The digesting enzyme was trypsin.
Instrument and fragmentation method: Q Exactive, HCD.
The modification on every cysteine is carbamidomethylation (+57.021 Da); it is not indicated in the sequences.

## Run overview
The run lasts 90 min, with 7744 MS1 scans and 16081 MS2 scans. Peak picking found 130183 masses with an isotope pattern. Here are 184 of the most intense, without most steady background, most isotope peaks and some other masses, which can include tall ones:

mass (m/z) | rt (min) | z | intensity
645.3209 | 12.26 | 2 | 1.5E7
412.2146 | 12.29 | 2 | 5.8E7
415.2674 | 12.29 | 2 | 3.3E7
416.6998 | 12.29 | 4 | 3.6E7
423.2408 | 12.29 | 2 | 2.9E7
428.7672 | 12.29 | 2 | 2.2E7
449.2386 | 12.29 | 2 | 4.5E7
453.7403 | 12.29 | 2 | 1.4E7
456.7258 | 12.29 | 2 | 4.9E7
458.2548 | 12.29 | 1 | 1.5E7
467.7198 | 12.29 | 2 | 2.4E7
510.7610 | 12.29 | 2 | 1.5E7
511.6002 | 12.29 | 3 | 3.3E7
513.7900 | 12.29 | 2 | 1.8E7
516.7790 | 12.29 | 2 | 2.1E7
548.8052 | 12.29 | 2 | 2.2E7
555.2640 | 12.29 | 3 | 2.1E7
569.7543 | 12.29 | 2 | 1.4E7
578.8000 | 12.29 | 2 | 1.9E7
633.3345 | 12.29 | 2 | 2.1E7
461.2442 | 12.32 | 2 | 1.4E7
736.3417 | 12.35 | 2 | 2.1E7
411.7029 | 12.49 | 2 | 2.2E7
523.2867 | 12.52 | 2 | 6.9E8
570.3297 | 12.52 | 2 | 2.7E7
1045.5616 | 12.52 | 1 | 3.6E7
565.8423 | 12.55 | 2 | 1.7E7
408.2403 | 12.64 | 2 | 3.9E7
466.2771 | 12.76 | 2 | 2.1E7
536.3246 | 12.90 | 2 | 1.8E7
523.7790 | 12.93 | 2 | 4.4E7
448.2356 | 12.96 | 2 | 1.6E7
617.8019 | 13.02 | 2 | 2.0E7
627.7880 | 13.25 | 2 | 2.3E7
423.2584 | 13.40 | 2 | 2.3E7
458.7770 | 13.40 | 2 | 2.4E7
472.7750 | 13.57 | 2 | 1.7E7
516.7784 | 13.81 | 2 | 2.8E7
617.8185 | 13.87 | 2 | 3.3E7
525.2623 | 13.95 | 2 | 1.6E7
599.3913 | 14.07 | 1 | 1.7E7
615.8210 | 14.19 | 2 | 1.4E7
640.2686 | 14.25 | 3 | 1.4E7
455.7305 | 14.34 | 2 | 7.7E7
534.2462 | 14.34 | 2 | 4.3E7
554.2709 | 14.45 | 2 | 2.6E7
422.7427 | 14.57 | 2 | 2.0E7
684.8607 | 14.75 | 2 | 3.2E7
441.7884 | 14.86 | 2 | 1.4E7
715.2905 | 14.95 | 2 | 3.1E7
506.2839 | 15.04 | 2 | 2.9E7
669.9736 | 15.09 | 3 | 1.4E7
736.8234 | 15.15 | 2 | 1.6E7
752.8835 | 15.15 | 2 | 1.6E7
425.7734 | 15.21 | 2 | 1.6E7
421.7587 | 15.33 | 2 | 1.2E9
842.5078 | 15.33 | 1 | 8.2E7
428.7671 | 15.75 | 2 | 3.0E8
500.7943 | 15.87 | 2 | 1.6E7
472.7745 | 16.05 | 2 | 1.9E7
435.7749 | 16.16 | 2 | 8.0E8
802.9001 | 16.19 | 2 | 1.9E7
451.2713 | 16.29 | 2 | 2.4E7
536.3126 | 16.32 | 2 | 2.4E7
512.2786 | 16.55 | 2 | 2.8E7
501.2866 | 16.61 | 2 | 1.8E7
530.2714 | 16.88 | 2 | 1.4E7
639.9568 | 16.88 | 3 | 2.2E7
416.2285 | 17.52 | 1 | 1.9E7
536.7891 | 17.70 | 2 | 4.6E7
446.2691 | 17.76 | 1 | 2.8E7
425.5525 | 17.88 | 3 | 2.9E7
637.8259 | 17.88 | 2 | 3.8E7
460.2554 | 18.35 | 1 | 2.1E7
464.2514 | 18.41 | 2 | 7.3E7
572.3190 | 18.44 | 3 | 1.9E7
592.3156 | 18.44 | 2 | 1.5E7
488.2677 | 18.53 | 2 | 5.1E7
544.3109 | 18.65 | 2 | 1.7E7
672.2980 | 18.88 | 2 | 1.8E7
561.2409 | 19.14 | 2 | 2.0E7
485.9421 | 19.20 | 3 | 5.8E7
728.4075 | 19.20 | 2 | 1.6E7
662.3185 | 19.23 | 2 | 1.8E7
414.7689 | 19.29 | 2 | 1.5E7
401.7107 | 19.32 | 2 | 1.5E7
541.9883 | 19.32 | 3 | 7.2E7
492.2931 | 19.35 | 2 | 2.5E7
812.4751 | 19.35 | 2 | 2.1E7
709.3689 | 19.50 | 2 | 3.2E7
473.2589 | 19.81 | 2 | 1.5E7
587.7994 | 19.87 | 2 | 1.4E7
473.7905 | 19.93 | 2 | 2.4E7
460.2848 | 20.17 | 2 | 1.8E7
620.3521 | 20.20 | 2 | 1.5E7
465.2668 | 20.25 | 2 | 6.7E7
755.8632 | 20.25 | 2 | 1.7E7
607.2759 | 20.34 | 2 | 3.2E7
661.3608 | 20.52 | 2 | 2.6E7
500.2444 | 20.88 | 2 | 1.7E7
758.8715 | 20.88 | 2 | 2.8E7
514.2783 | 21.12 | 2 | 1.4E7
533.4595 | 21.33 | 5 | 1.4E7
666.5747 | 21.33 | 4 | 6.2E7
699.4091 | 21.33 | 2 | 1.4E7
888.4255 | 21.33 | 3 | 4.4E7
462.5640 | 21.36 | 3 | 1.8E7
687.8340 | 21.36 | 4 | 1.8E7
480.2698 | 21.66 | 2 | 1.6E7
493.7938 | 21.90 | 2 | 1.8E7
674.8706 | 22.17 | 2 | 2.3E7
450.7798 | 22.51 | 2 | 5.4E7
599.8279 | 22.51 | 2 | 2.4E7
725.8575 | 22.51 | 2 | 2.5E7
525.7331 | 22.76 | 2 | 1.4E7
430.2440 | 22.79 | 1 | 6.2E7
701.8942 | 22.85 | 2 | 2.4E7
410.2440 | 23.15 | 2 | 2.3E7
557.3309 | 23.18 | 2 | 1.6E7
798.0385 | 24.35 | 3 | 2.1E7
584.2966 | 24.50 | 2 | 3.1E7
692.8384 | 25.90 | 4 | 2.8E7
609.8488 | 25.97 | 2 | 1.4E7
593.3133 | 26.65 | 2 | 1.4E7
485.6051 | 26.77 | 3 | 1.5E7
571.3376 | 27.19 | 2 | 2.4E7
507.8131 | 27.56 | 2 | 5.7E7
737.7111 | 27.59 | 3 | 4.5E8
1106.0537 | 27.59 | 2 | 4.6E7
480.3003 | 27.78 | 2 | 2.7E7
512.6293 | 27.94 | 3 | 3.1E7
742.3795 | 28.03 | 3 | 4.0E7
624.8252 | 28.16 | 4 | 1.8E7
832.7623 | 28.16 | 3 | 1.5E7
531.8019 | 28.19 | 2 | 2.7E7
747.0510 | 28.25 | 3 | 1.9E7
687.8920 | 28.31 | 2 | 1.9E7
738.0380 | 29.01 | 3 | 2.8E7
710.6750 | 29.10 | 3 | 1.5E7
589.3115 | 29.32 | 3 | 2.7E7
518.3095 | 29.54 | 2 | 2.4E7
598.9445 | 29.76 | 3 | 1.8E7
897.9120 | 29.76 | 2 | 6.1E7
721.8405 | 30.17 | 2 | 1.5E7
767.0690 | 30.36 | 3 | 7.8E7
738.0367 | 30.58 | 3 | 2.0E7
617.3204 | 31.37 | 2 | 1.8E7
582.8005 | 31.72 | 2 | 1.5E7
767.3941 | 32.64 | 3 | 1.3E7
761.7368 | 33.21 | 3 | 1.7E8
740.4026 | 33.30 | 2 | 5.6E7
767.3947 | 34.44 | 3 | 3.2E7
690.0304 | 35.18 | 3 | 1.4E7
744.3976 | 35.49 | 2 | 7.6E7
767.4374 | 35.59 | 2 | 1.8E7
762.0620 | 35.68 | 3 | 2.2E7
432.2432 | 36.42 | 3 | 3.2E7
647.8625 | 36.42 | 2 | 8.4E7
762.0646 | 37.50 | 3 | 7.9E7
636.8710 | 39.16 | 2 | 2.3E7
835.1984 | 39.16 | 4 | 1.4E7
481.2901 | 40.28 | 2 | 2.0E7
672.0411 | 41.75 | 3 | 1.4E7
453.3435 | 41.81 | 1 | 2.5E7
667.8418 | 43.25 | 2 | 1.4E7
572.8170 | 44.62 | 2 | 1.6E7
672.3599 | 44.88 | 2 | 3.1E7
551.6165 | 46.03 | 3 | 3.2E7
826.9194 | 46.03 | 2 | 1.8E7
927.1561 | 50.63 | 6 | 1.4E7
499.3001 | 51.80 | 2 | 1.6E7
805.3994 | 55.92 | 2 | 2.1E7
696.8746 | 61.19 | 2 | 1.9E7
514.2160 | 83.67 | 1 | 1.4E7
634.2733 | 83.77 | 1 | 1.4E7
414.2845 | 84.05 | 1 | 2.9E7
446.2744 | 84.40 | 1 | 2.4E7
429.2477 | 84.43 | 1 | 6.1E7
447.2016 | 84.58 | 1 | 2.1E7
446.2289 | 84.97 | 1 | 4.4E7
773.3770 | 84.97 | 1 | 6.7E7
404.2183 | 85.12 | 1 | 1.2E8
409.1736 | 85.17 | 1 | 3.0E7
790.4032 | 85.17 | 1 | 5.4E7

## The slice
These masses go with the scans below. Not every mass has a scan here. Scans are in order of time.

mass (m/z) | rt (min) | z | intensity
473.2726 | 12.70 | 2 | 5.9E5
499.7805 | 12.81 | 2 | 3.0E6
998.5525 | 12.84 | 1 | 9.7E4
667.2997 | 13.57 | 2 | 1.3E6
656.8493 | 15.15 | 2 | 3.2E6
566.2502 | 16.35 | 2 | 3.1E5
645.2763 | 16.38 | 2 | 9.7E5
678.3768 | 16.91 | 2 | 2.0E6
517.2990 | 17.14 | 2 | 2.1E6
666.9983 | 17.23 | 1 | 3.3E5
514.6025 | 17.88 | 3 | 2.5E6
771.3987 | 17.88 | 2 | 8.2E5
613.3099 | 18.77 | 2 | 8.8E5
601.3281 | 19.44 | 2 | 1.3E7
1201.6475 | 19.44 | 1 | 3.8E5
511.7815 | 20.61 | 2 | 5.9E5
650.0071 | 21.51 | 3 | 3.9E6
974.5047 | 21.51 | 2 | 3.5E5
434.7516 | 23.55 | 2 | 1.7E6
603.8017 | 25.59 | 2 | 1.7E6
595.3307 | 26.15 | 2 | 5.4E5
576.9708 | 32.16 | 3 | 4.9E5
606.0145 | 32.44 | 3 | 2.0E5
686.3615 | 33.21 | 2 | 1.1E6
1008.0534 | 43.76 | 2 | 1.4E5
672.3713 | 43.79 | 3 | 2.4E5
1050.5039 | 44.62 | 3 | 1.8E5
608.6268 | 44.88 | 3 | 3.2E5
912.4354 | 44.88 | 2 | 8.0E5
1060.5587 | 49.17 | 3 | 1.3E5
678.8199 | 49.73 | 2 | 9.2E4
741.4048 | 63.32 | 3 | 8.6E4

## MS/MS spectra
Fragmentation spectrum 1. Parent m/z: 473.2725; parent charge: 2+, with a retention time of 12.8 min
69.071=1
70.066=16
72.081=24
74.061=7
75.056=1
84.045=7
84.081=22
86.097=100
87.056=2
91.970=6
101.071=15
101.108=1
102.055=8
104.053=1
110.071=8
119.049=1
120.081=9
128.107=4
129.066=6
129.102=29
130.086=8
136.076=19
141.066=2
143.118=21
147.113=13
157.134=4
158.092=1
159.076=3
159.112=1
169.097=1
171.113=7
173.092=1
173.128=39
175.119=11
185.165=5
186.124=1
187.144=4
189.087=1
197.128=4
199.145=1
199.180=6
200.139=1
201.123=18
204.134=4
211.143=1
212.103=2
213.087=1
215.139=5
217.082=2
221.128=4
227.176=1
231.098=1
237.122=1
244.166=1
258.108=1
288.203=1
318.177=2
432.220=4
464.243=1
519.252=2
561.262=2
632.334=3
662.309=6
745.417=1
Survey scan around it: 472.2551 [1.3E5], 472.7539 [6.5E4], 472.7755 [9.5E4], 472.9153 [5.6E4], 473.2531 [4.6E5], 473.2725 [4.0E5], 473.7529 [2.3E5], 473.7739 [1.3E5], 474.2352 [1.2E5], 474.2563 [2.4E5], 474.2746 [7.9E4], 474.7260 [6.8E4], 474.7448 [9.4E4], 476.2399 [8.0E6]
Explained peaks: 147.113 y1+, 204.134 y2+, 318.177 y3+, 432.220 y4+, 519.252 y5+, 632.334 y6+, 745.417 y7+, 201.123 b2+, 129.102 y1-H2O+, 130.086 y1-NH3+, 186.124 y2-H2O+, 74.061 a1+, 173.128 a2+, 199.180 internal LL-CO, 227.176 internal LL, 72.081 V immonium, 84.081 K-NH3 immonium, 86.097 L/I immonium, 87.056 N immonium, 101.108 K immonium
Putative peptide: TVLLSNNGK
Confidence: 99%

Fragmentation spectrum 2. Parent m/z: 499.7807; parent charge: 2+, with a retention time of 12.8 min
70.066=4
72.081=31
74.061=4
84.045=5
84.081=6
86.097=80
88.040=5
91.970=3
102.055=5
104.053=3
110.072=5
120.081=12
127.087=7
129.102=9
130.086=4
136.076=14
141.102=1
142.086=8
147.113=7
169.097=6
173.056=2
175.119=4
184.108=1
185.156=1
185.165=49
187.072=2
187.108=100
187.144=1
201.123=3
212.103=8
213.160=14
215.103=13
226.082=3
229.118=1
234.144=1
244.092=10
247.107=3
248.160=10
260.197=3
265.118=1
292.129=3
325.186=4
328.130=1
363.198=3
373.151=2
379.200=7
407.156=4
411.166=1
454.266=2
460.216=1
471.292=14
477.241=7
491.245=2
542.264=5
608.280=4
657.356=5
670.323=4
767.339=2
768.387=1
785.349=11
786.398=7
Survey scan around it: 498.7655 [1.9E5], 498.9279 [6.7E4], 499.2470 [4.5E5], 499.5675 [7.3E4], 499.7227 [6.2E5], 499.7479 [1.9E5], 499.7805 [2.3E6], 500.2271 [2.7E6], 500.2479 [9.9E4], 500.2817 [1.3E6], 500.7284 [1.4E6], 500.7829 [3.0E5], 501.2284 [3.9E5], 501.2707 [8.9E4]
Explained peaks: 147.113 y1+, 260.197 y2+, 471.292 y4+, 657.356 y6+, 786.398 y7+, 213.160 b2+, 129.102 y1-H2O+, 130.086 y1-NH3+, 454.266 y4-NH3+, 768.387 y7-H2O+, 185.165 a2+, 184.108 internal PN-CO, 187.072 internal EG, 201.123 internal VE-CO, 212.103 internal PN, 229.118 internal VE, 325.186 internal PNL, 70.066 P immonium, 72.081 V immonium, 84.045 E-H2O immonium, 84.081 K-NH3 immonium, 86.097 L/I immonium, 102.055 E immonium
Putative peptide: IVEGEPNLK
Confidence: 99%
Another precursor seems to contribute: DVDGAYMTK, charge 2, m/z 500.23; its peaks: 215.103 b2+, 248.160 y2+, 379.200 y3+, 542.264 y4+, 670.323 y6+, 785.349 y7+

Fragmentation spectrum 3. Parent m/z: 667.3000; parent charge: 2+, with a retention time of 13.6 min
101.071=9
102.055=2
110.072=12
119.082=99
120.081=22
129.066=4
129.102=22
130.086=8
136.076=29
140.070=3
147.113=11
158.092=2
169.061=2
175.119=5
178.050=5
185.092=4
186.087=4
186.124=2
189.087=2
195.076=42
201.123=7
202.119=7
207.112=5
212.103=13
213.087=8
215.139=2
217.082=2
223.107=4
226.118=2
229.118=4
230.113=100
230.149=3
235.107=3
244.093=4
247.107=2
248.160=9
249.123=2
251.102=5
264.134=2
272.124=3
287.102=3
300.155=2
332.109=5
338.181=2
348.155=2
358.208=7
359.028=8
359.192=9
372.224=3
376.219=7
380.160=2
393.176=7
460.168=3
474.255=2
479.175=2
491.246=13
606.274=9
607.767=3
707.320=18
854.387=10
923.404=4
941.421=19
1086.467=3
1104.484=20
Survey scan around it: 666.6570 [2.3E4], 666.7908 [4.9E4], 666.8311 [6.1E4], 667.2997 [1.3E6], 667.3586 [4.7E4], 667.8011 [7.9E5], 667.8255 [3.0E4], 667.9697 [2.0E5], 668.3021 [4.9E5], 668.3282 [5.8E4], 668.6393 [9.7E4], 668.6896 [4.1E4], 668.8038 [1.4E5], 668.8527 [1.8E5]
Explained peaks: 147.113 y1+, 248.160 y2+, 376.219 y3+, 491.246 y4+, 606.274 y5+, 707.320 y6+, 854.387 y7+, 941.421 y8+, 1104.484 y9+, 230.113 b2+, 393.176 b3+, 129.102 y1-H2O+, 130.086 y1-NH3+, 230.149 y2-H2O+, 358.208 y3-H2O+, 359.192 y3-NH3+, 923.404 y8-H2O+, 1086.467 y9-H2O+, 607.767 y10-H2O++, 212.103 b2-H2O+, 213.087 b2-NH3+, 202.119 a2+, 189.087 internal TD-CO, 207.112 internal SF-CO, 217.082 internal TD, 223.107 internal YS-CO, 235.107 internal SF, 244.093 internal DQ, 249.123 internal FT, 251.102 internal YS, 332.109 internal TDD, 460.168 internal TDDQ, 479.175 internal FTDD, 101.071 Q immonium, 120.081 F immonium, 136.076 Y immonium
Putative peptide: TQYSFTDDQTK
Confidence: 99%

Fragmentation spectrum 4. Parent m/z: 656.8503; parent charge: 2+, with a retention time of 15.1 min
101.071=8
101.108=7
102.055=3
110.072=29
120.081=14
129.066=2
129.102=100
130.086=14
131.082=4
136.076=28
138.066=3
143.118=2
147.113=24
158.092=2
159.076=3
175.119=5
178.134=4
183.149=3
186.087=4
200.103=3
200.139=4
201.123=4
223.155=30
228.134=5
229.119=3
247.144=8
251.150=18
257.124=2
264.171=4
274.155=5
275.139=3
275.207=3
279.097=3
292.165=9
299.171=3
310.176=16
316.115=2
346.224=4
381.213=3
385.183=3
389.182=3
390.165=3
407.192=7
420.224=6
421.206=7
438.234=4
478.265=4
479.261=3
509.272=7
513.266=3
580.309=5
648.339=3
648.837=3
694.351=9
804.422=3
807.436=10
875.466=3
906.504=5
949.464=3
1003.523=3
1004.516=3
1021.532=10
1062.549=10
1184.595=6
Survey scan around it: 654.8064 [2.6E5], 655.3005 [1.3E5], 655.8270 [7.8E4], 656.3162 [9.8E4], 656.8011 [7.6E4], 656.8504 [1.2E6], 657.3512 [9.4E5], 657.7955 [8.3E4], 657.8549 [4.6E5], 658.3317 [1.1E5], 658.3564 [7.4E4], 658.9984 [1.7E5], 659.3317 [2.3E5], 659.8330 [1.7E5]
Explained peaks: 147.113 y1+, 310.176 y2+, 438.234 y3+, 509.272 y4+, 580.309 y5+, 694.351 y6+, 807.436 y7+, 906.504 y8+, 1021.532 y9+, 1184.595 y10+, 292.165 b2+, 407.192 b3+, 804.422 b7+, 875.466 b8+, 1003.523 b9+, 129.102 y1-H2O+, 130.086 y1-NH3+, 420.224 y3-H2O+, 421.206 y3-NH3+, 274.155 b2-H2O+, 275.139 b2-NH3+, 389.182 b3-H2O+, 390.165 b3-NH3+, 101.108 a1+, 264.171 a2+, 648.339 precursor-NH3++, 257.124 internal NAA, 299.171 internal LNA, 385.183 internal NAAQ, 101.071 Q immonium, 136.076 Y immonium, 648.837 precursor-NH3++ 13C
Putative peptide: KYDVLNAAQYK
Confidence: 99%

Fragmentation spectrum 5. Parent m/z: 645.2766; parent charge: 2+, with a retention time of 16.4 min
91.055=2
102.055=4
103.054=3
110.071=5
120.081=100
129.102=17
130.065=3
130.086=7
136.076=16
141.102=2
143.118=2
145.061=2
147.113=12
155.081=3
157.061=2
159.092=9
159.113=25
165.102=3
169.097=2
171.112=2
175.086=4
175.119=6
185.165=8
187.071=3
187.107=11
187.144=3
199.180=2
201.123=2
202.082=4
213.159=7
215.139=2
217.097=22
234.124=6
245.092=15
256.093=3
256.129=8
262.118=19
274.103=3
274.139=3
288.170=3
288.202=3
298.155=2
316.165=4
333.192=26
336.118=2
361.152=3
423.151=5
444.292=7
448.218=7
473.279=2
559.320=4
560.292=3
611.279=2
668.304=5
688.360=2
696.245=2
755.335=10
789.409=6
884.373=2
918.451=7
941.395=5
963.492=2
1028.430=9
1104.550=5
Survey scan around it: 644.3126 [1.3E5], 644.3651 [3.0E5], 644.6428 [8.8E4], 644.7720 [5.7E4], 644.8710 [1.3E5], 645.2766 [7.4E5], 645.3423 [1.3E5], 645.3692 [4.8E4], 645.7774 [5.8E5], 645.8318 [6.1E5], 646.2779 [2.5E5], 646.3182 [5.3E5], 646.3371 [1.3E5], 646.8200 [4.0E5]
Explained peaks: 147.113 y1+, 333.192 y2+, 448.218 y3+, 611.279 y4+, 668.304 y5+, 755.335 y6+, 884.373 y7+, 941.395 y8+, 1028.430 y9+, 262.118 b2+, 129.102 y1-H2O+, 130.086 y1-NH3+, 316.165 y2-NH3+, 245.092 b2-NH3+, 234.124 a2+, 145.061 internal SG, 187.071 internal GE, 202.082 internal NS, 256.093 internal SGE-H2O, 274.103 internal SGE, 336.118 internal GYD, 423.151 internal SGYD, 102.055 E immonium, 120.081 F immonium, 136.076 Y immonium, 159.092 W immonium
Putative peptide: FNSGESGYDWK
Confidence: 99%

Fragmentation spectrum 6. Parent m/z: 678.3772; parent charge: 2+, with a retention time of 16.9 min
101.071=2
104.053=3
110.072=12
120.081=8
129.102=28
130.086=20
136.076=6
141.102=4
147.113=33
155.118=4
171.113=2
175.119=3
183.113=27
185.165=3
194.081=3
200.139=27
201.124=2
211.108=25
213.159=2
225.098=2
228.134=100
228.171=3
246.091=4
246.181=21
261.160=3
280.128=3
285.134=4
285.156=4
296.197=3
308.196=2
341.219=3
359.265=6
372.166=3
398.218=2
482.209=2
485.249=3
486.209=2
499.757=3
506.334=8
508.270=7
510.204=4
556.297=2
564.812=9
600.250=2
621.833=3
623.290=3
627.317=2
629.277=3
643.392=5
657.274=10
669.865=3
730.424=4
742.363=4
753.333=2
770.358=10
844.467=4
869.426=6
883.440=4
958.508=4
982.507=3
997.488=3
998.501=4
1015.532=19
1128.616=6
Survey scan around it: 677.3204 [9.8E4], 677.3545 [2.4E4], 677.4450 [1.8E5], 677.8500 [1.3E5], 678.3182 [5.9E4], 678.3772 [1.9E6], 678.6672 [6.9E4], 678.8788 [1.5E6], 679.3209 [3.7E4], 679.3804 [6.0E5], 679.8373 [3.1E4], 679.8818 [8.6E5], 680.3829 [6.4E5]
Explained peaks: none made
Putative peptide: no reliable match

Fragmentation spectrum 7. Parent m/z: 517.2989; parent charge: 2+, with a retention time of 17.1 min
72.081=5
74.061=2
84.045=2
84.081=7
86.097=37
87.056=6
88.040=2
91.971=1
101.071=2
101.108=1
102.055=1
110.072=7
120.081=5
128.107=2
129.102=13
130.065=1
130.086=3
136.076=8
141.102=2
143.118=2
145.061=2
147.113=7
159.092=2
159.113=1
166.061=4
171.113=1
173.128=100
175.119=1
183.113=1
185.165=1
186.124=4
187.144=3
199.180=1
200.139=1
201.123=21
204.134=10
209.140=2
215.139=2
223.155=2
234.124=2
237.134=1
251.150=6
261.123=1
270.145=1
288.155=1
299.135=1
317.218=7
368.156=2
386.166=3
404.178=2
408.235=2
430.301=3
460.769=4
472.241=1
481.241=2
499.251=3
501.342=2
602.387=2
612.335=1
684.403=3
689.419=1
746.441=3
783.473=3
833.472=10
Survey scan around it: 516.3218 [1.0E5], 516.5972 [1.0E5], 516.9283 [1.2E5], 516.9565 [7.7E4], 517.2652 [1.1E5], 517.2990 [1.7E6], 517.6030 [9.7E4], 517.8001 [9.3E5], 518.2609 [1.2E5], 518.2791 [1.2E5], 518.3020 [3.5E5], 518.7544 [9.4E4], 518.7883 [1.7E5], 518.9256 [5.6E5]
Explained peaks: 147.113 y1+, 204.134 y2+, 317.218 y3+, 430.301 y4+, 501.342 y5+, 602.387 y6+, 689.419 y7+, 746.441 y8+, 833.472 y9+, 201.123 b2+, 288.155 b3+, 129.102 y1-H2O+, 130.086 y1-NH3+, 186.124 y2-H2O+, 408.235 y9-H2O++, 183.113 b2-H2O+, 270.145 b3-H2O+, 173.128 a2+, 143.118 internal LG-CO, 145.061 internal SG, 171.113 internal LG, 74.061 T immonium, 84.081 K-NH3 immonium, 86.097 L/I immonium, 101.108 K immonium
Putative peptide: SLSGSTALLGK
Confidence: 99%

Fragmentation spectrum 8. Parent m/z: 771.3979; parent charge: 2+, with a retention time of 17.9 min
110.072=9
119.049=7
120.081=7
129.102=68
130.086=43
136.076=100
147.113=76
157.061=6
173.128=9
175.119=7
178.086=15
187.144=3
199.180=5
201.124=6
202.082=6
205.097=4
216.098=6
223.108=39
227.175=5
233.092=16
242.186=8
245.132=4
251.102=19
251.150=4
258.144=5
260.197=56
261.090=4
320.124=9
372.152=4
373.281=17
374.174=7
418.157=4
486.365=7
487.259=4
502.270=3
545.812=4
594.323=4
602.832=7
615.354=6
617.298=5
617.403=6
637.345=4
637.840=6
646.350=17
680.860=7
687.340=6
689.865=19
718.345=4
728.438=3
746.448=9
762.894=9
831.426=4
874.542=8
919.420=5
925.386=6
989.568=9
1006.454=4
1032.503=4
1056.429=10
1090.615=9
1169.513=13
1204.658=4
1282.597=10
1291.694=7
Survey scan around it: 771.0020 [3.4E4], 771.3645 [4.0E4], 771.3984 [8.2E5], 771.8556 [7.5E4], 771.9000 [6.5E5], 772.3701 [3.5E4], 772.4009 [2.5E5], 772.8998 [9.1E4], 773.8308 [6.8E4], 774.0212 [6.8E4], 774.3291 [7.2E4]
Explained peaks: 147.113 y1+, 260.197 y2+, 373.281 y3+, 486.365 y4+, 617.403 y5+, 746.448 y6+, 874.542 y7+, 989.568 y8+, 1090.615 y9+, 545.812 y9++, 1204.658 y10+, 602.832 y10++, 1291.694 y11+, 646.350 y11++, 689.865 y12++, 251.102 b2+, 925.386 b8+, 1056.429 b9+, 1169.513 b10+, 1282.597 b11+, 129.102 y1-H2O+, 130.086 y1-NH3+, 242.186 y2-H2O+, 728.438 y6-H2O+, 594.323 y10-NH3++, 637.345 y11-H2O++, 637.840 y11-NH3++, 680.860 y12-H2O++, 233.092 b2-H2O+, 320.124 b3-H2O+, 223.108 a2+, 199.180 internal LL-CO, 202.082 internal SN, 216.098 internal NT, 227.175 internal LL, 245.132 internal ML, 258.144 internal KE, 261.090 internal EM, 374.174 internal EML, 418.157 internal SNTD, 487.259 internal EMLL, 502.270 internal KEML, 136.076 Y immonium
Putative peptide: YSSNTDKEMLLLK
Confidence: 99%

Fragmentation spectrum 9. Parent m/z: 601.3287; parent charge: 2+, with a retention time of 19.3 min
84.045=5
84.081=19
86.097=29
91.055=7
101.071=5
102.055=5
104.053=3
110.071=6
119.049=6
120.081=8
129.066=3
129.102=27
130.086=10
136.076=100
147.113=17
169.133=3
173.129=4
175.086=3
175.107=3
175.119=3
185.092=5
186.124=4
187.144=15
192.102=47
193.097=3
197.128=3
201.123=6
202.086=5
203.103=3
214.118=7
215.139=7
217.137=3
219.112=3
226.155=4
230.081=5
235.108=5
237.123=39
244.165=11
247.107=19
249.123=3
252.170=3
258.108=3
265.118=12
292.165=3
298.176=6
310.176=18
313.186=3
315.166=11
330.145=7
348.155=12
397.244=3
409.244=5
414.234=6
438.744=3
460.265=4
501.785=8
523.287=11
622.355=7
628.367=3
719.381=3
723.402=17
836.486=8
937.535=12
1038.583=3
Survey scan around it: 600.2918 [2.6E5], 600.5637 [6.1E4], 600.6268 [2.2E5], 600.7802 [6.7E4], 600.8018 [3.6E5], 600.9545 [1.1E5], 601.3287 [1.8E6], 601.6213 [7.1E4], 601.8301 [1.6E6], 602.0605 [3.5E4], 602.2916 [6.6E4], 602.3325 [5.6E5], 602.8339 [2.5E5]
Explained peaks: 147.113 y1+, 622.355 y5+, 723.402 y6+, 836.486 y7+, 937.535 y8+, 265.118 b2+, 129.102 y1-H2O+, 130.086 y1-NH3+, 460.265 y8-H2O++, 247.107 b2-H2O+, 348.155 b3-H2O+, 237.123 a2+, 187.144 internal TI-CO, 197.128 internal TI-H2O, 215.139 internal TI, 84.081 K-NH3 immonium, 86.097 L/I immonium, 104.053 M immonium, 136.076 Y immonium
Putative peptide: TYTITSKM[Oxidation]IK
Confidence: 85%
Alternative assignments: another sequence or form (prob. 15%)

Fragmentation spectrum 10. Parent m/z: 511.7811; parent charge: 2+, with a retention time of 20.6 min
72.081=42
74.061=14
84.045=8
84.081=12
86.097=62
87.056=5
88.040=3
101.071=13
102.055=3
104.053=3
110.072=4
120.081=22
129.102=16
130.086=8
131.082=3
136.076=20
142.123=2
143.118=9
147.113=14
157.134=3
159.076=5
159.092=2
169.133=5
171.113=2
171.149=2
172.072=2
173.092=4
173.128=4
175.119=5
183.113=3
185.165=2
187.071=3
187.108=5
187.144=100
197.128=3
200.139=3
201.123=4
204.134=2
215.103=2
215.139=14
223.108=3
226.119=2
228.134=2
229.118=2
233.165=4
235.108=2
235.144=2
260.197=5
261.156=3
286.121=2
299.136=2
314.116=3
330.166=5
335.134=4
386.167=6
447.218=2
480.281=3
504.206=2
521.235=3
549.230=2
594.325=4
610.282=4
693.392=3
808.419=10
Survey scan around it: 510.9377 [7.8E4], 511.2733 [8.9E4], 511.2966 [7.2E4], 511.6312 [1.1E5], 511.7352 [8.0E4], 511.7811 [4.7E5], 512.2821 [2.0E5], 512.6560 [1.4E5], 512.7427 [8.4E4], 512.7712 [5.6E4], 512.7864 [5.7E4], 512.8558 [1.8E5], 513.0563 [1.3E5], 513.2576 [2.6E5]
Explained peaks: 147.113 y1+, 260.197 y2+, 480.281 y4+, 594.325 y5+, 693.392 y6+, 808.419 y7+, 215.139 b2+, 330.166 b3+, 129.102 y1-H2O+, 130.086 y1-NH3+, 197.128 b2-H2O+, 74.061 a1+, 187.144 a2+, 172.072 internal NG, 187.108 internal DV-CO, 201.123 internal LD-CO, 215.103 internal DV, 229.118 internal LD, 335.134 internal NGY, 386.167 internal DVNG, 72.081 V immonium, 84.081 K-NH3 immonium, 86.097 L/I immonium, 87.056 N immonium, 88.040 D immonium, 136.076 Y immonium
Putative peptide: TLDVNGYLK
Confidence: 99%

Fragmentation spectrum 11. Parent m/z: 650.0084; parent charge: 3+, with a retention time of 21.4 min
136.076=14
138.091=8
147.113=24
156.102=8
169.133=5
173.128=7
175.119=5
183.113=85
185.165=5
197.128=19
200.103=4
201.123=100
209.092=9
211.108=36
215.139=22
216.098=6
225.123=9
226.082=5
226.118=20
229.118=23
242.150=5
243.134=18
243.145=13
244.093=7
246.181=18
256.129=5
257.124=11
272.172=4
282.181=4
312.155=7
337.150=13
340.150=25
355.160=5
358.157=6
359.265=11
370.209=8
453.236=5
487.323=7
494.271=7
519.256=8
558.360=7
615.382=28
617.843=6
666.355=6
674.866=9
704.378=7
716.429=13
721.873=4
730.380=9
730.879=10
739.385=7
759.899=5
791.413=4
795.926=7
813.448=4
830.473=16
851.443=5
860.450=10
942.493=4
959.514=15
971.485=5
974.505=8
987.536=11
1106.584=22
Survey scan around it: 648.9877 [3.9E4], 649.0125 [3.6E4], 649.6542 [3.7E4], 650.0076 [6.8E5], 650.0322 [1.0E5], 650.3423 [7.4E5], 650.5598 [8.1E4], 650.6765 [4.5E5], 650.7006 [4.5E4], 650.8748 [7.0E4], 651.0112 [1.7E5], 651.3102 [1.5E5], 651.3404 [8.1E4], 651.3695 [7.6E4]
Explained peaks: 147.113 y1+, 246.181 y2+, 359.265 y3+, 487.323 y4+, 558.360 y5+, 615.382 y6+, 716.429 y7+, 830.473 y8+, 959.514 y9+, 1106.584 y10+, 617.843 y11++, 674.866 y12++, 739.385 y13++, 795.926 y14++, 860.450 y15++, 229.118 b2+, 358.157 b3+, 813.448 y8-NH3+, 942.493 y9-NH3+, 666.355 y12-NH3++, 730.380 y13-H2O++, 730.879 y13-NH3++, 851.443 y15-H2O++, 211.108 b2-H2O+, 340.150 b3-H2O+, 453.236 b4-H2O+, 971.485 b8-H2O+, 201.123 a2+, 974.505 precursor++, 200.103 internal AQ, 215.139 internal EL-CO, 216.098 internal NT, 225.123 internal EL-H2O, 226.082 internal EN-H2O, 242.150 internal QL, 243.134 internal EL, 243.145 internal NK, 244.093 internal EN, 257.124 internal GAQ, 370.209 internal GAQL, 519.256 internal ENKF
Putative peptide: EVELENKFENTGAQLVK
Confidence: 99%

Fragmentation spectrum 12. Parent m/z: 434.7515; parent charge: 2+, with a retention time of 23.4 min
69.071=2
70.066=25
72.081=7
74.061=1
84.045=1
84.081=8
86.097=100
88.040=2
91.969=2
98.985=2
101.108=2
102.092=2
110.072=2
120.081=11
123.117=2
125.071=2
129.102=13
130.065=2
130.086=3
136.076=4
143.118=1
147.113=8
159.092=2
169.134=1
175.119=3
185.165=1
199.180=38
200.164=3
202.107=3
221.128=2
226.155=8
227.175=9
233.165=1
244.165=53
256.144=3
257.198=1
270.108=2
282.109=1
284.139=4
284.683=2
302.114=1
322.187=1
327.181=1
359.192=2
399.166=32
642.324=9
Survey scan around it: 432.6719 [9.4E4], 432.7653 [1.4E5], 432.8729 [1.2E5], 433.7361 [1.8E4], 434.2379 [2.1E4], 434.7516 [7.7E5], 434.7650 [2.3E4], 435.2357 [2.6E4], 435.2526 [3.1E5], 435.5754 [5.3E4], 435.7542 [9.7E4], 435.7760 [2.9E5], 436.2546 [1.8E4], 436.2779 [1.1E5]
Explained peaks: 147.113 y1+, 244.165 y2+, 359.192 y3+, 642.324 y5+, 227.175 b2+, 129.102 y1-H2O+, 130.086 y1-NH3+, 226.155 y2-H2O+, 199.180 a2+, 256.144 internal PW-CO, 284.139 internal PW, 302.114 internal WD, 399.166 internal PWD, 70.066 P immonium, 84.081 K-NH3 immonium, 86.097 L/I immonium, 88.040 D immonium, 101.108 K immonium, 159.092 W immonium
Putative peptide: ILPWDPK
Confidence: 85%
Alternative assignments: another sequence or form (prob. 15%)

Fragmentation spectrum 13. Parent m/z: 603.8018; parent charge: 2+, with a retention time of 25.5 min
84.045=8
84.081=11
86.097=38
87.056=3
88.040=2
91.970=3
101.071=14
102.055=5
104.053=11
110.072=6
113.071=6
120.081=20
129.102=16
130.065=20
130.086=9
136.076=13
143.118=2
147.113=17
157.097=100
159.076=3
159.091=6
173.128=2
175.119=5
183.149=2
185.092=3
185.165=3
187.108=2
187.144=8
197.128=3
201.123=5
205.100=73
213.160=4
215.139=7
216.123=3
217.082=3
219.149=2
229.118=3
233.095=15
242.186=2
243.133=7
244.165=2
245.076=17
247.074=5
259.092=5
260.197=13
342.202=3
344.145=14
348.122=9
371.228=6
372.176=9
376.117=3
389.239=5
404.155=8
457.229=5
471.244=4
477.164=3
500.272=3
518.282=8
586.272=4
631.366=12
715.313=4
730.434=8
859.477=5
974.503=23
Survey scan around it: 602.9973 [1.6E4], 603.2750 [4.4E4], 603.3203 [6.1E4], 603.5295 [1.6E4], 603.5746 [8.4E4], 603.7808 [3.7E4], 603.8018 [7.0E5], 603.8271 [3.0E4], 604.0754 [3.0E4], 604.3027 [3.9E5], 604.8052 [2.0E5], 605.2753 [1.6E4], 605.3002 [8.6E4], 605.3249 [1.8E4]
Explained peaks: 147.113 y1+, 260.197 y2+, 389.239 y3+, 518.282 y4+, 631.366 y5+, 730.434 y6+, 859.477 y7+, 974.503 y8+, 233.095 b2+, 348.122 b3+, 477.164 b4+, 129.102 y1-H2O+, 130.086 y1-NH3+, 242.186 y2-H2O+, 371.228 y3-H2O+, 500.272 y4-H2O+, 205.100 a2+, 342.202 internal EVI, 344.145 internal DEV, 372.176 internal IEE, 376.117 internal MDE, 457.229 internal DEVI, 471.244 internal EVIE, 84.045 E-H2O immonium, 84.081 K-NH3 immonium, 86.097 L/I immonium, 88.040 D immonium, 102.055 E immonium, 104.053 M immonium
Putative peptide: TMDEVIEEIK
Confidence: 99%

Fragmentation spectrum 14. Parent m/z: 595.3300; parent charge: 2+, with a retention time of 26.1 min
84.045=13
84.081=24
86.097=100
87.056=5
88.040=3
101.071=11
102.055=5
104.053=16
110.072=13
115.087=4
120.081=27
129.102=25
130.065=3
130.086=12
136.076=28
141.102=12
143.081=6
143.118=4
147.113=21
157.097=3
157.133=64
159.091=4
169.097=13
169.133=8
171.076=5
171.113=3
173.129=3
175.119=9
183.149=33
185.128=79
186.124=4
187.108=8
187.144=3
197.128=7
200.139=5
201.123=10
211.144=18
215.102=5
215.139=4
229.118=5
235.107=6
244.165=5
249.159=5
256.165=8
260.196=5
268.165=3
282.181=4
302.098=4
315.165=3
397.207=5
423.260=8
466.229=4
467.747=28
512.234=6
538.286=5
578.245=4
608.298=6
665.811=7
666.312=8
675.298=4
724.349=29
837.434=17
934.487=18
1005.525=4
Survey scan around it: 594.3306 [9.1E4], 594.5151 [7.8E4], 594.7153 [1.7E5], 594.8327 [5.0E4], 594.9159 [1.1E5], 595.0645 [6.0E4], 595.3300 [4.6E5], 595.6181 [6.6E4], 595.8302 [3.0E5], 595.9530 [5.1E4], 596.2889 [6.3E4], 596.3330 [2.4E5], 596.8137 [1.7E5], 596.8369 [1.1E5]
Explained peaks: 147.113 y1+, 260.196 y2+, 423.260 y3+, 538.286 y4+, 724.349 y6+, 837.434 y7+, 934.487 y8+, 467.747 y8++, 1005.525 y9+, 185.128 b2+, 256.165 b3+, 129.102 y1-H2O+, 130.086 y1-NH3+, 157.133 a2+, 141.102 internal AP-CO, 143.118 internal LG-CO, 169.097 internal AP, 171.113 internal LG, 183.149 internal PL-CO, 211.144 internal PL, 268.165 internal PLG, 282.181 internal LAP, 302.098 internal GED, 397.207 internal PLGE, 512.234 internal PLGED, 675.298 internal PLGEDY, 84.045 E-H2O immonium, 84.081 K-NH3 immonium, 86.097 L/I immonium, 88.040 D immonium, 102.055 E immonium, 136.076 Y immonium
Putative peptide: ALAPLGEDYLK
Confidence: 99%

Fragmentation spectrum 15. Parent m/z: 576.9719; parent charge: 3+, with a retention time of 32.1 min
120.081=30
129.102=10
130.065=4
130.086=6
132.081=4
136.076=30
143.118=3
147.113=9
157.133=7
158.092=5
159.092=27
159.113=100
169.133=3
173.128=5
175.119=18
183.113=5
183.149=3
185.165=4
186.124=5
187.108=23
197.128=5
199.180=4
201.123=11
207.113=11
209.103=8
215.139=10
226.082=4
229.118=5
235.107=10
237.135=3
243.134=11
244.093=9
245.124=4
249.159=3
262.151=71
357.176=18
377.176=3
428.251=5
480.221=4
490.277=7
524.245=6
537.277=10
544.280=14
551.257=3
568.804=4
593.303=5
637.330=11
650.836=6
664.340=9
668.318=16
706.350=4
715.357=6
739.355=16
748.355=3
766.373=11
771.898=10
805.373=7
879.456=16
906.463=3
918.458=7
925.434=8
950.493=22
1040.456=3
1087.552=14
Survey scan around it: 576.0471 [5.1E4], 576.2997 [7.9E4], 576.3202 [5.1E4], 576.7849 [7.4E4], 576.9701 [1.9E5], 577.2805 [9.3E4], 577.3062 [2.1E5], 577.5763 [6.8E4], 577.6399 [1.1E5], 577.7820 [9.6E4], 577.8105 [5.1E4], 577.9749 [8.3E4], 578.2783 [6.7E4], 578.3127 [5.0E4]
Explained peaks: 175.119 y1+, 262.151 y2+, 377.176 y3+, 524.245 y4+, 637.330 y5+, 766.373 y6+, 879.456 y7+, 950.493 y8+, 1087.552 y9+, 544.280 y9++, 650.836 y11++, 715.357 y12++, 771.898 y13++, 187.108 b2+, 158.092 y1-NH3+, 245.124 y2-NH3+, 748.355 y6-H2O+, 706.350 y12-H2O++, 159.113 a2+, 209.103 internal HA, 215.139 internal IE-CO, 226.082 internal EN-H2O, 237.135 internal VH, 243.134 internal IE, 244.093 internal EN, 357.176 internal IEN, 480.221 internal ENVH, 120.081 F immonium
Putative peptide: SVIENVHALEIFDSR
Confidence: 99%

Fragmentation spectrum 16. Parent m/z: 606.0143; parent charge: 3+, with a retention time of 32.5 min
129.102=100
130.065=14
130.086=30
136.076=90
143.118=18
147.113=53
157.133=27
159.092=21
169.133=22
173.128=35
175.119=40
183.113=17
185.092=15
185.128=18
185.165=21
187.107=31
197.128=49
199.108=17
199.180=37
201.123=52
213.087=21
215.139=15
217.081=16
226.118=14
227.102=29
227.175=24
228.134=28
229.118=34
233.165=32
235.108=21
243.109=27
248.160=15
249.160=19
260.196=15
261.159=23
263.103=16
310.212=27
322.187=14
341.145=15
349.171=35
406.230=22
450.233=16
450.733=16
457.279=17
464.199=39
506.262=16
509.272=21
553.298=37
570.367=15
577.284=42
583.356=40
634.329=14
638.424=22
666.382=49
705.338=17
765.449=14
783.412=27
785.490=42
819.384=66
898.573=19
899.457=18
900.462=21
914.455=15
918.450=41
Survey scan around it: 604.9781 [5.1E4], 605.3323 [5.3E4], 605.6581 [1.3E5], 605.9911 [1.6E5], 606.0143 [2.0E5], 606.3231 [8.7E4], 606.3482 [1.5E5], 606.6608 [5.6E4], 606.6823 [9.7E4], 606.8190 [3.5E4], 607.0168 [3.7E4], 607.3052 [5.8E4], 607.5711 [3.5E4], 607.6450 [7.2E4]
Explained peaks: 147.113 y1+, 349.171 y3+, 464.199 y4+, 577.284 y5+, 705.338 y6+, 819.384 y7+, 918.450 y8+, 201.123 b2+, 638.424 b6+, 785.490 b7+, 898.573 b8+, 129.102 y1-H2O+, 130.086 y1-NH3+, 183.113 b2-H2O+, 173.128 a2+, 310.212 internal PVI, 457.279 internal PVIF, 570.367 internal PVIFL
Putative peptide: LSKPVIFLVNQLDSDK
Confidence: 99%

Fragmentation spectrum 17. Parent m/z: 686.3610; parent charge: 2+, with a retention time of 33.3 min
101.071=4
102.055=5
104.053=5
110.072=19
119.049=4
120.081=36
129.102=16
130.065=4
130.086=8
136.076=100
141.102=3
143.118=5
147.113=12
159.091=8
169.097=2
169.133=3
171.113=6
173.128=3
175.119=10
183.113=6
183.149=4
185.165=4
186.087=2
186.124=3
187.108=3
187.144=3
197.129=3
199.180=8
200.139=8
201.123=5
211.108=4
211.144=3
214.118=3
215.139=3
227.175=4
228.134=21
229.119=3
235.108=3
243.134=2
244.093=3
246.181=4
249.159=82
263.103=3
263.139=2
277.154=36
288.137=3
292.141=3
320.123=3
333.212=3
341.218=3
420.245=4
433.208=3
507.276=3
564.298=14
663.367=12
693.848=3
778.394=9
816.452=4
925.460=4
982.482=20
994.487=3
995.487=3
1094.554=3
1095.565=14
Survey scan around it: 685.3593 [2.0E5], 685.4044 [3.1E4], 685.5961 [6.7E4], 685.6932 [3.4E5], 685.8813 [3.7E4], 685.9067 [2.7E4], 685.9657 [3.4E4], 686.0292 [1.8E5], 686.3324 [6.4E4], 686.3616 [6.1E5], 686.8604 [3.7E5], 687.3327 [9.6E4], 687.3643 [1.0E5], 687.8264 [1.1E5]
Explained peaks: 147.113 y1+, 246.181 y2+, 333.212 y3+, 420.245 y4+, 507.276 y5+, 564.298 y6+, 663.367 y7+, 778.394 y8+, 925.460 y9+, 982.482 y10+, 1095.565 y11+, 277.154 b2+, 129.102 y1-H2O+, 130.086 y1-NH3+, 249.159 a2+, 143.118 internal LG-CO, 169.097 internal SV-H2O, 171.113 internal LG, 187.108 internal SV, 199.180 internal LL-CO, 227.175 internal LL, 235.108 internal FD-CO, 263.103 internal FD, 320.123 internal GFD, 433.208 internal LGFD, 120.081 F immonium, 136.076 Y immonium
Putative peptide: YLLGFDVGSSSVK
Confidence: 99%

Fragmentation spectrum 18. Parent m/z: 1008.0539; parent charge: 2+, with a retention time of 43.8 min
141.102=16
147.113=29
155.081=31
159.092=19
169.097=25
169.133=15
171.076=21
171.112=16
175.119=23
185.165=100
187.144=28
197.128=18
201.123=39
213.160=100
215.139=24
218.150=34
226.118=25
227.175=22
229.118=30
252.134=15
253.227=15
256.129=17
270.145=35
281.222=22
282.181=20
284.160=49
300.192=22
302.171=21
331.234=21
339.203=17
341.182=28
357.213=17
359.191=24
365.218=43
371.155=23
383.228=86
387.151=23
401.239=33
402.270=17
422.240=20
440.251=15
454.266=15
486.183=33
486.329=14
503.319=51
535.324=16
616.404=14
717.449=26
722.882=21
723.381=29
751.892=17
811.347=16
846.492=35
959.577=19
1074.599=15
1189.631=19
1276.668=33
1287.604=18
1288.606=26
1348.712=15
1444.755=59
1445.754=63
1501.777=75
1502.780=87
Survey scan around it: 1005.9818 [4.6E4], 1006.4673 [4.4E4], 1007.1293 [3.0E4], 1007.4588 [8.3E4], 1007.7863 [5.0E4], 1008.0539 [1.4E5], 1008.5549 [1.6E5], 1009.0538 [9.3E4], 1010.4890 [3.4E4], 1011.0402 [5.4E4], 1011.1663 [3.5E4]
Explained peaks: 147.113 y1+, 218.150 y2+, 331.234 y3+, 402.270 y4+, 503.319 y5+, 616.404 y6+, 717.449 y7+, 846.492 y8+, 959.577 y9+, 1074.599 y10+, 1189.631 y11+, 1276.668 y12+, 1444.755 y14+, 722.882 y14++, 1501.777 y15+, 213.160 b2+, 300.192 b3+, 401.239 b4+, 201.123 y2-NH3+, 282.181 b3-H2O+, 383.228 b4-H2O+, 185.165 a2+, 141.102 internal PA-CO, 155.081 internal GP, 169.097 internal PA, 171.112 internal LG, 187.144 internal TL-CO, 197.128 internal TL-H2O, 215.139 internal TL, 226.118 internal GPA, 229.118 internal DI, 256.129 internal PAS, 284.160 internal STL-H2O, 302.171 internal STL, 339.203 internal LGPA, 357.213 internal TALA, 359.191 internal STLG, 371.155 internal PASD, 486.183 internal PASDD, 723.381 y14++ 13C, 1445.754 y14+ 13C, 1502.780 y15+ 13C
Putative peptide: IVSTLGPASDDIETITALAK
Confidence: 99%

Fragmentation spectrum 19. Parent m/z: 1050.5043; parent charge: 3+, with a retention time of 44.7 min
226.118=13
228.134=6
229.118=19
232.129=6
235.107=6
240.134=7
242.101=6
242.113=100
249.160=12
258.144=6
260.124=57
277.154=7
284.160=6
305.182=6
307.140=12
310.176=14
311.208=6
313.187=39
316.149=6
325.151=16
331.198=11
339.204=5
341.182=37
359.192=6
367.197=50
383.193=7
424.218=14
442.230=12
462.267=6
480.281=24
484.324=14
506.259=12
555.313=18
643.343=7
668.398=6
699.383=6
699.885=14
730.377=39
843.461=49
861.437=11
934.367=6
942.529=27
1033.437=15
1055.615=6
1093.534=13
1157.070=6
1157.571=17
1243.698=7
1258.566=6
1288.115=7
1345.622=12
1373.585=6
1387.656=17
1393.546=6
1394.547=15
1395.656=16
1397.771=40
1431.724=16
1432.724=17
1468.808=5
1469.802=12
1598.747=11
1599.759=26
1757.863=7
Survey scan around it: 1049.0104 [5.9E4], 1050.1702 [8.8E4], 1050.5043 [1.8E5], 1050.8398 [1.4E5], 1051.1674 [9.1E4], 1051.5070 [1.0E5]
Explained peaks: 310.176 y2+, 367.197 y3+, 480.281 y4+, 643.343 y5+, 730.377 y6+, 843.461 y7+, 942.529 y8+, 1055.615 y9+, 1243.698 y11+, 1397.771 y13+, 699.383 y13++, 1468.808 y14+, 1757.863 y16+, 1157.070 y21++, 1288.115 y23++, 1345.622 y24++, 260.124 b3+, 359.192 b4+, 242.113 b3-H2O+, 341.182 b4-H2O+, 442.230 b5-H2O+, 232.129 a3+, 331.198 a4+, 226.118 internal APG, 229.118 internal VE, 240.134 internal GTV-H2O, 249.160 internal YI-CO, 258.144 internal GTV, 277.154 internal YI, 316.149 internal VTD, 555.313 internal PGSTLV
Putative peptide: TGTVTDFDGN[Deamidated]FHVECAPGSTLVISYIGYK
Confidence: 75%
Alternative assignments: TGTVTDFDGNFHVECAPGSTLVISYIGYK picked at isotope +1 (prob. 20%)
Deamidation and a 13C precursor both add about 1 Da.

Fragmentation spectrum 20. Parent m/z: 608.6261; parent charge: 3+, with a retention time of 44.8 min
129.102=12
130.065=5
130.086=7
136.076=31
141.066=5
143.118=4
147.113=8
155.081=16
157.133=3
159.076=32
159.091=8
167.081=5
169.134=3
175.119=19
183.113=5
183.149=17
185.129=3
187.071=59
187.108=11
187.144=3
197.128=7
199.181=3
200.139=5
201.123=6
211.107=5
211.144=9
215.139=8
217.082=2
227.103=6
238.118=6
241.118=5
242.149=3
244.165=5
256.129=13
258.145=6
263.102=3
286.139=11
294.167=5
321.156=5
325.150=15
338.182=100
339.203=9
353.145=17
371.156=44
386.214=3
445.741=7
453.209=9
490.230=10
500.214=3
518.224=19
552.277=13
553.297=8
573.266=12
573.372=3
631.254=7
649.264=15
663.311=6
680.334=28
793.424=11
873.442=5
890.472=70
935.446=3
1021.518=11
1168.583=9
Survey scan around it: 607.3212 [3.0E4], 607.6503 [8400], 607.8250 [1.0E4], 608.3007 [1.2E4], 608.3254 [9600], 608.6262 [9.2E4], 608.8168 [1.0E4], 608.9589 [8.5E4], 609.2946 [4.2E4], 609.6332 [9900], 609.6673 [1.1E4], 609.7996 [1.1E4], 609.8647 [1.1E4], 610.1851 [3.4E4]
Explained peaks: 175.119 y1+, 338.182 y2+, 453.209 y3+, 552.277 y4+, 680.334 y5+, 793.424 y6+, 890.472 y7+, 445.741 y7++, 1021.518 y8+, 1168.583 y9+, 187.071 b2+, 286.139 b3+, 321.156 y2-NH3+, 663.311 y5-NH3+, 873.442 y7-NH3+, 159.076 a2+, 258.145 a3+, 155.081 internal PG, 169.134 internal VP-CO, 183.149 internal PL-CO, 197.128 internal VP, 211.144 internal PL, 217.082 internal TD, 238.118 internal PGT-H2O, 242.149 internal LQ, 256.129 internal PGT, 263.102 internal DF, 339.203 internal PLQ, 371.156 internal PGTD, 518.224 internal PGTDF, 553.297 internal PLQVD, 649.264 internal PGTDFM, 136.076 Y immonium
Putative peptide: DAVPGTDFMPLQVDYR
Confidence: 99%

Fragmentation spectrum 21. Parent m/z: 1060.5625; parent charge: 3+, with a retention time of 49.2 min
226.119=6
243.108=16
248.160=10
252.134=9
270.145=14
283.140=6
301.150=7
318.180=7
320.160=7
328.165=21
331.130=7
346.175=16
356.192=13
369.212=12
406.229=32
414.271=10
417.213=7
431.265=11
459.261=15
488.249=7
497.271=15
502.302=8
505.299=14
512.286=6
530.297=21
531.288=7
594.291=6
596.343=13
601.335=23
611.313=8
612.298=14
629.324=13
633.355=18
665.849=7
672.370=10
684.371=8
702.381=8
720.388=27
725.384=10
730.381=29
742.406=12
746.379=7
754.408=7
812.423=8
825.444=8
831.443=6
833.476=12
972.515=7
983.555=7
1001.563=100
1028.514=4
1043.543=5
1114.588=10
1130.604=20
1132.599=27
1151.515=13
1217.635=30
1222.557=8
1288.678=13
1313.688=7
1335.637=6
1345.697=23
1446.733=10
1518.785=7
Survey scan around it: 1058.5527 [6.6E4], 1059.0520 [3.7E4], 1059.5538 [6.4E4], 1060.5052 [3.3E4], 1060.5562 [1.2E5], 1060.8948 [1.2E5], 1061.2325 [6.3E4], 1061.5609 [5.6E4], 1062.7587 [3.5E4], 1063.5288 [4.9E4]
Explained peaks: none made
Putative peptide: not identified

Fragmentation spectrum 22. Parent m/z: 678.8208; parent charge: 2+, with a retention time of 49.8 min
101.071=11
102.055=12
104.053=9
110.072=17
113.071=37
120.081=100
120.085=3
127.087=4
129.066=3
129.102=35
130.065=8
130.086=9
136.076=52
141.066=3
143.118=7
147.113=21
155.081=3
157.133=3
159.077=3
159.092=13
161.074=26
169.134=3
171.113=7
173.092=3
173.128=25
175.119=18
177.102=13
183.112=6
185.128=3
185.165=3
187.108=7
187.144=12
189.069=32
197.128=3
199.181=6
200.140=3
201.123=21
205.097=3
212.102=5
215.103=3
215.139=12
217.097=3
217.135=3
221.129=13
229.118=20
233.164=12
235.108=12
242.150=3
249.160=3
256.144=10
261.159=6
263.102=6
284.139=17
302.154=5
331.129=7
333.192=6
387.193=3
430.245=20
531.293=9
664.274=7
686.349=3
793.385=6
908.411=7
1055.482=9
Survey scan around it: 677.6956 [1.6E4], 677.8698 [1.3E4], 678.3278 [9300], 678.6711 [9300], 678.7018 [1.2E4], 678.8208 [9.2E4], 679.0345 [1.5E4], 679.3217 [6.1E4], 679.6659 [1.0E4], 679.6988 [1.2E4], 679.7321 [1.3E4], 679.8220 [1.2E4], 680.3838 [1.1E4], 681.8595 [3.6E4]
Explained peaks: 147.113 y1+, 333.192 y2+, 430.245 y3+, 531.293 y4+, 793.385 y6+, 908.411 y7+, 1055.482 y8+, 189.069 b2+, 302.154 b3+, 129.102 y1-H2O+, 130.086 y1-NH3+, 284.139 b3-H2O+, 161.074 a2+, 104.053 M immonium, 120.081 F immonium, 159.092 W immonium
Putative peptide: GMLFDFDTPWK
Confidence: 99%

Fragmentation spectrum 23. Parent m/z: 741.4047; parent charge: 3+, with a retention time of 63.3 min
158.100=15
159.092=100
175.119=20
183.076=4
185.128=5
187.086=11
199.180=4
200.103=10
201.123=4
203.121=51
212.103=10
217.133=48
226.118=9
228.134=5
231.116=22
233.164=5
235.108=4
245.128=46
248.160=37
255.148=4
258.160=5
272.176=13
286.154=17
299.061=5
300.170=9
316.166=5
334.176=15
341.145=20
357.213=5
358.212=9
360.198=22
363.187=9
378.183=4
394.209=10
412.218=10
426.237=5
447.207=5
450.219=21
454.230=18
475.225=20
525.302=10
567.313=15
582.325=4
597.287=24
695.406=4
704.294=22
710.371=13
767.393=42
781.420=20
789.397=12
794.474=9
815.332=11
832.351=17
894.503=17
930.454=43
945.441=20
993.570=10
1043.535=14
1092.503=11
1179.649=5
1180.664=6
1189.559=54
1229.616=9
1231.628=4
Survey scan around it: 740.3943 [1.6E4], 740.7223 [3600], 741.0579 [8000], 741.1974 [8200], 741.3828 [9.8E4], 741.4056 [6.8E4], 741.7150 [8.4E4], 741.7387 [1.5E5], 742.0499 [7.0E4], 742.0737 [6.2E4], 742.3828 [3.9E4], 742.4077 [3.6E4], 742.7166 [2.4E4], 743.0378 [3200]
Explained peaks: 248.160 y2+, 363.187 y3+, 450.219 y4+, 597.287 y5+, 710.371 y6+, 767.393 y7+, 930.454 y8+, 1043.535 y9+, 1229.616 y10+, 200.103 b2+, 781.420 b7+, 894.503 b8+, 993.570 b9+, 1179.649 b10+, 183.076 b2-NH3+, 334.176 internal LYG, 341.145 internal PNE, 454.230 internal PNEL, 567.313 internal PNELI, 159.092 W immonium
Putative peptide: AQKPNELIVWLYGLFSDTK
Confidence: 99%

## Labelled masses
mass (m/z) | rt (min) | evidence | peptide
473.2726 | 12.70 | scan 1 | TVLLSNNGK
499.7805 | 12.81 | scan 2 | IVEGEPNLK
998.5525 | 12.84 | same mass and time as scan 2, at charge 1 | IVEGEPNLK
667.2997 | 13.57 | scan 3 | TQYSFTDDQTK
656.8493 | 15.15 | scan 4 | KYDVLNAAQYK
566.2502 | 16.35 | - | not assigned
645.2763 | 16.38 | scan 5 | FNSGESGYDWK
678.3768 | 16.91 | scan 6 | not assigned
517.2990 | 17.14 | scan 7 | SLSGSTALLGK
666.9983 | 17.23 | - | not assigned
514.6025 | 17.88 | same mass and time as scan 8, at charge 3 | YSSNTDKEMLLLK
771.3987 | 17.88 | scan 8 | YSSNTDKEMLLLK
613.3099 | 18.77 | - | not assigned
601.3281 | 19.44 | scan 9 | TYTITSKM[Oxidation]IK
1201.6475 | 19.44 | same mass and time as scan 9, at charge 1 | TYTITSKM[Oxidation]IK
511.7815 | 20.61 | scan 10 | TLDVNGYLK
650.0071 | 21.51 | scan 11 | EVELENKFENTGAQLVK
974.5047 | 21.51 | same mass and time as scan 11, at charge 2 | EVELENKFENTGAQLVK
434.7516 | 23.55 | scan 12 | ILPWDPK
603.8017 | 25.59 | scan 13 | TMDEVIEEIK
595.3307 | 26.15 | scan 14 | ALAPLGEDYLK
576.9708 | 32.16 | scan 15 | SVIENVHALEIFDSR
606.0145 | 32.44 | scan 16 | LSKPVIFLVNQLDSDK
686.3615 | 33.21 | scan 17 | YLLGFDVGSSSVK
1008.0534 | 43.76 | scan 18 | IVSTLGPASDDIETITALAK
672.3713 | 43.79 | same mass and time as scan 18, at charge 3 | IVSTLGPASDDIETITALAK
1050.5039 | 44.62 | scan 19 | TGTVTDFDGN[Deamidated]FHVECAPGSTLVISYIGYK (uncertain)
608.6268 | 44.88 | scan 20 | DAVPGTDFMPLQVDYR
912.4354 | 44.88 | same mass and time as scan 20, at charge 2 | DAVPGTDFMPLQVDYR
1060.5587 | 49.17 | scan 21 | not assigned
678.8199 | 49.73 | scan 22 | GMLFDFDTPWK
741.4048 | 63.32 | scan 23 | AQKPNELIVWLYGLFSDTK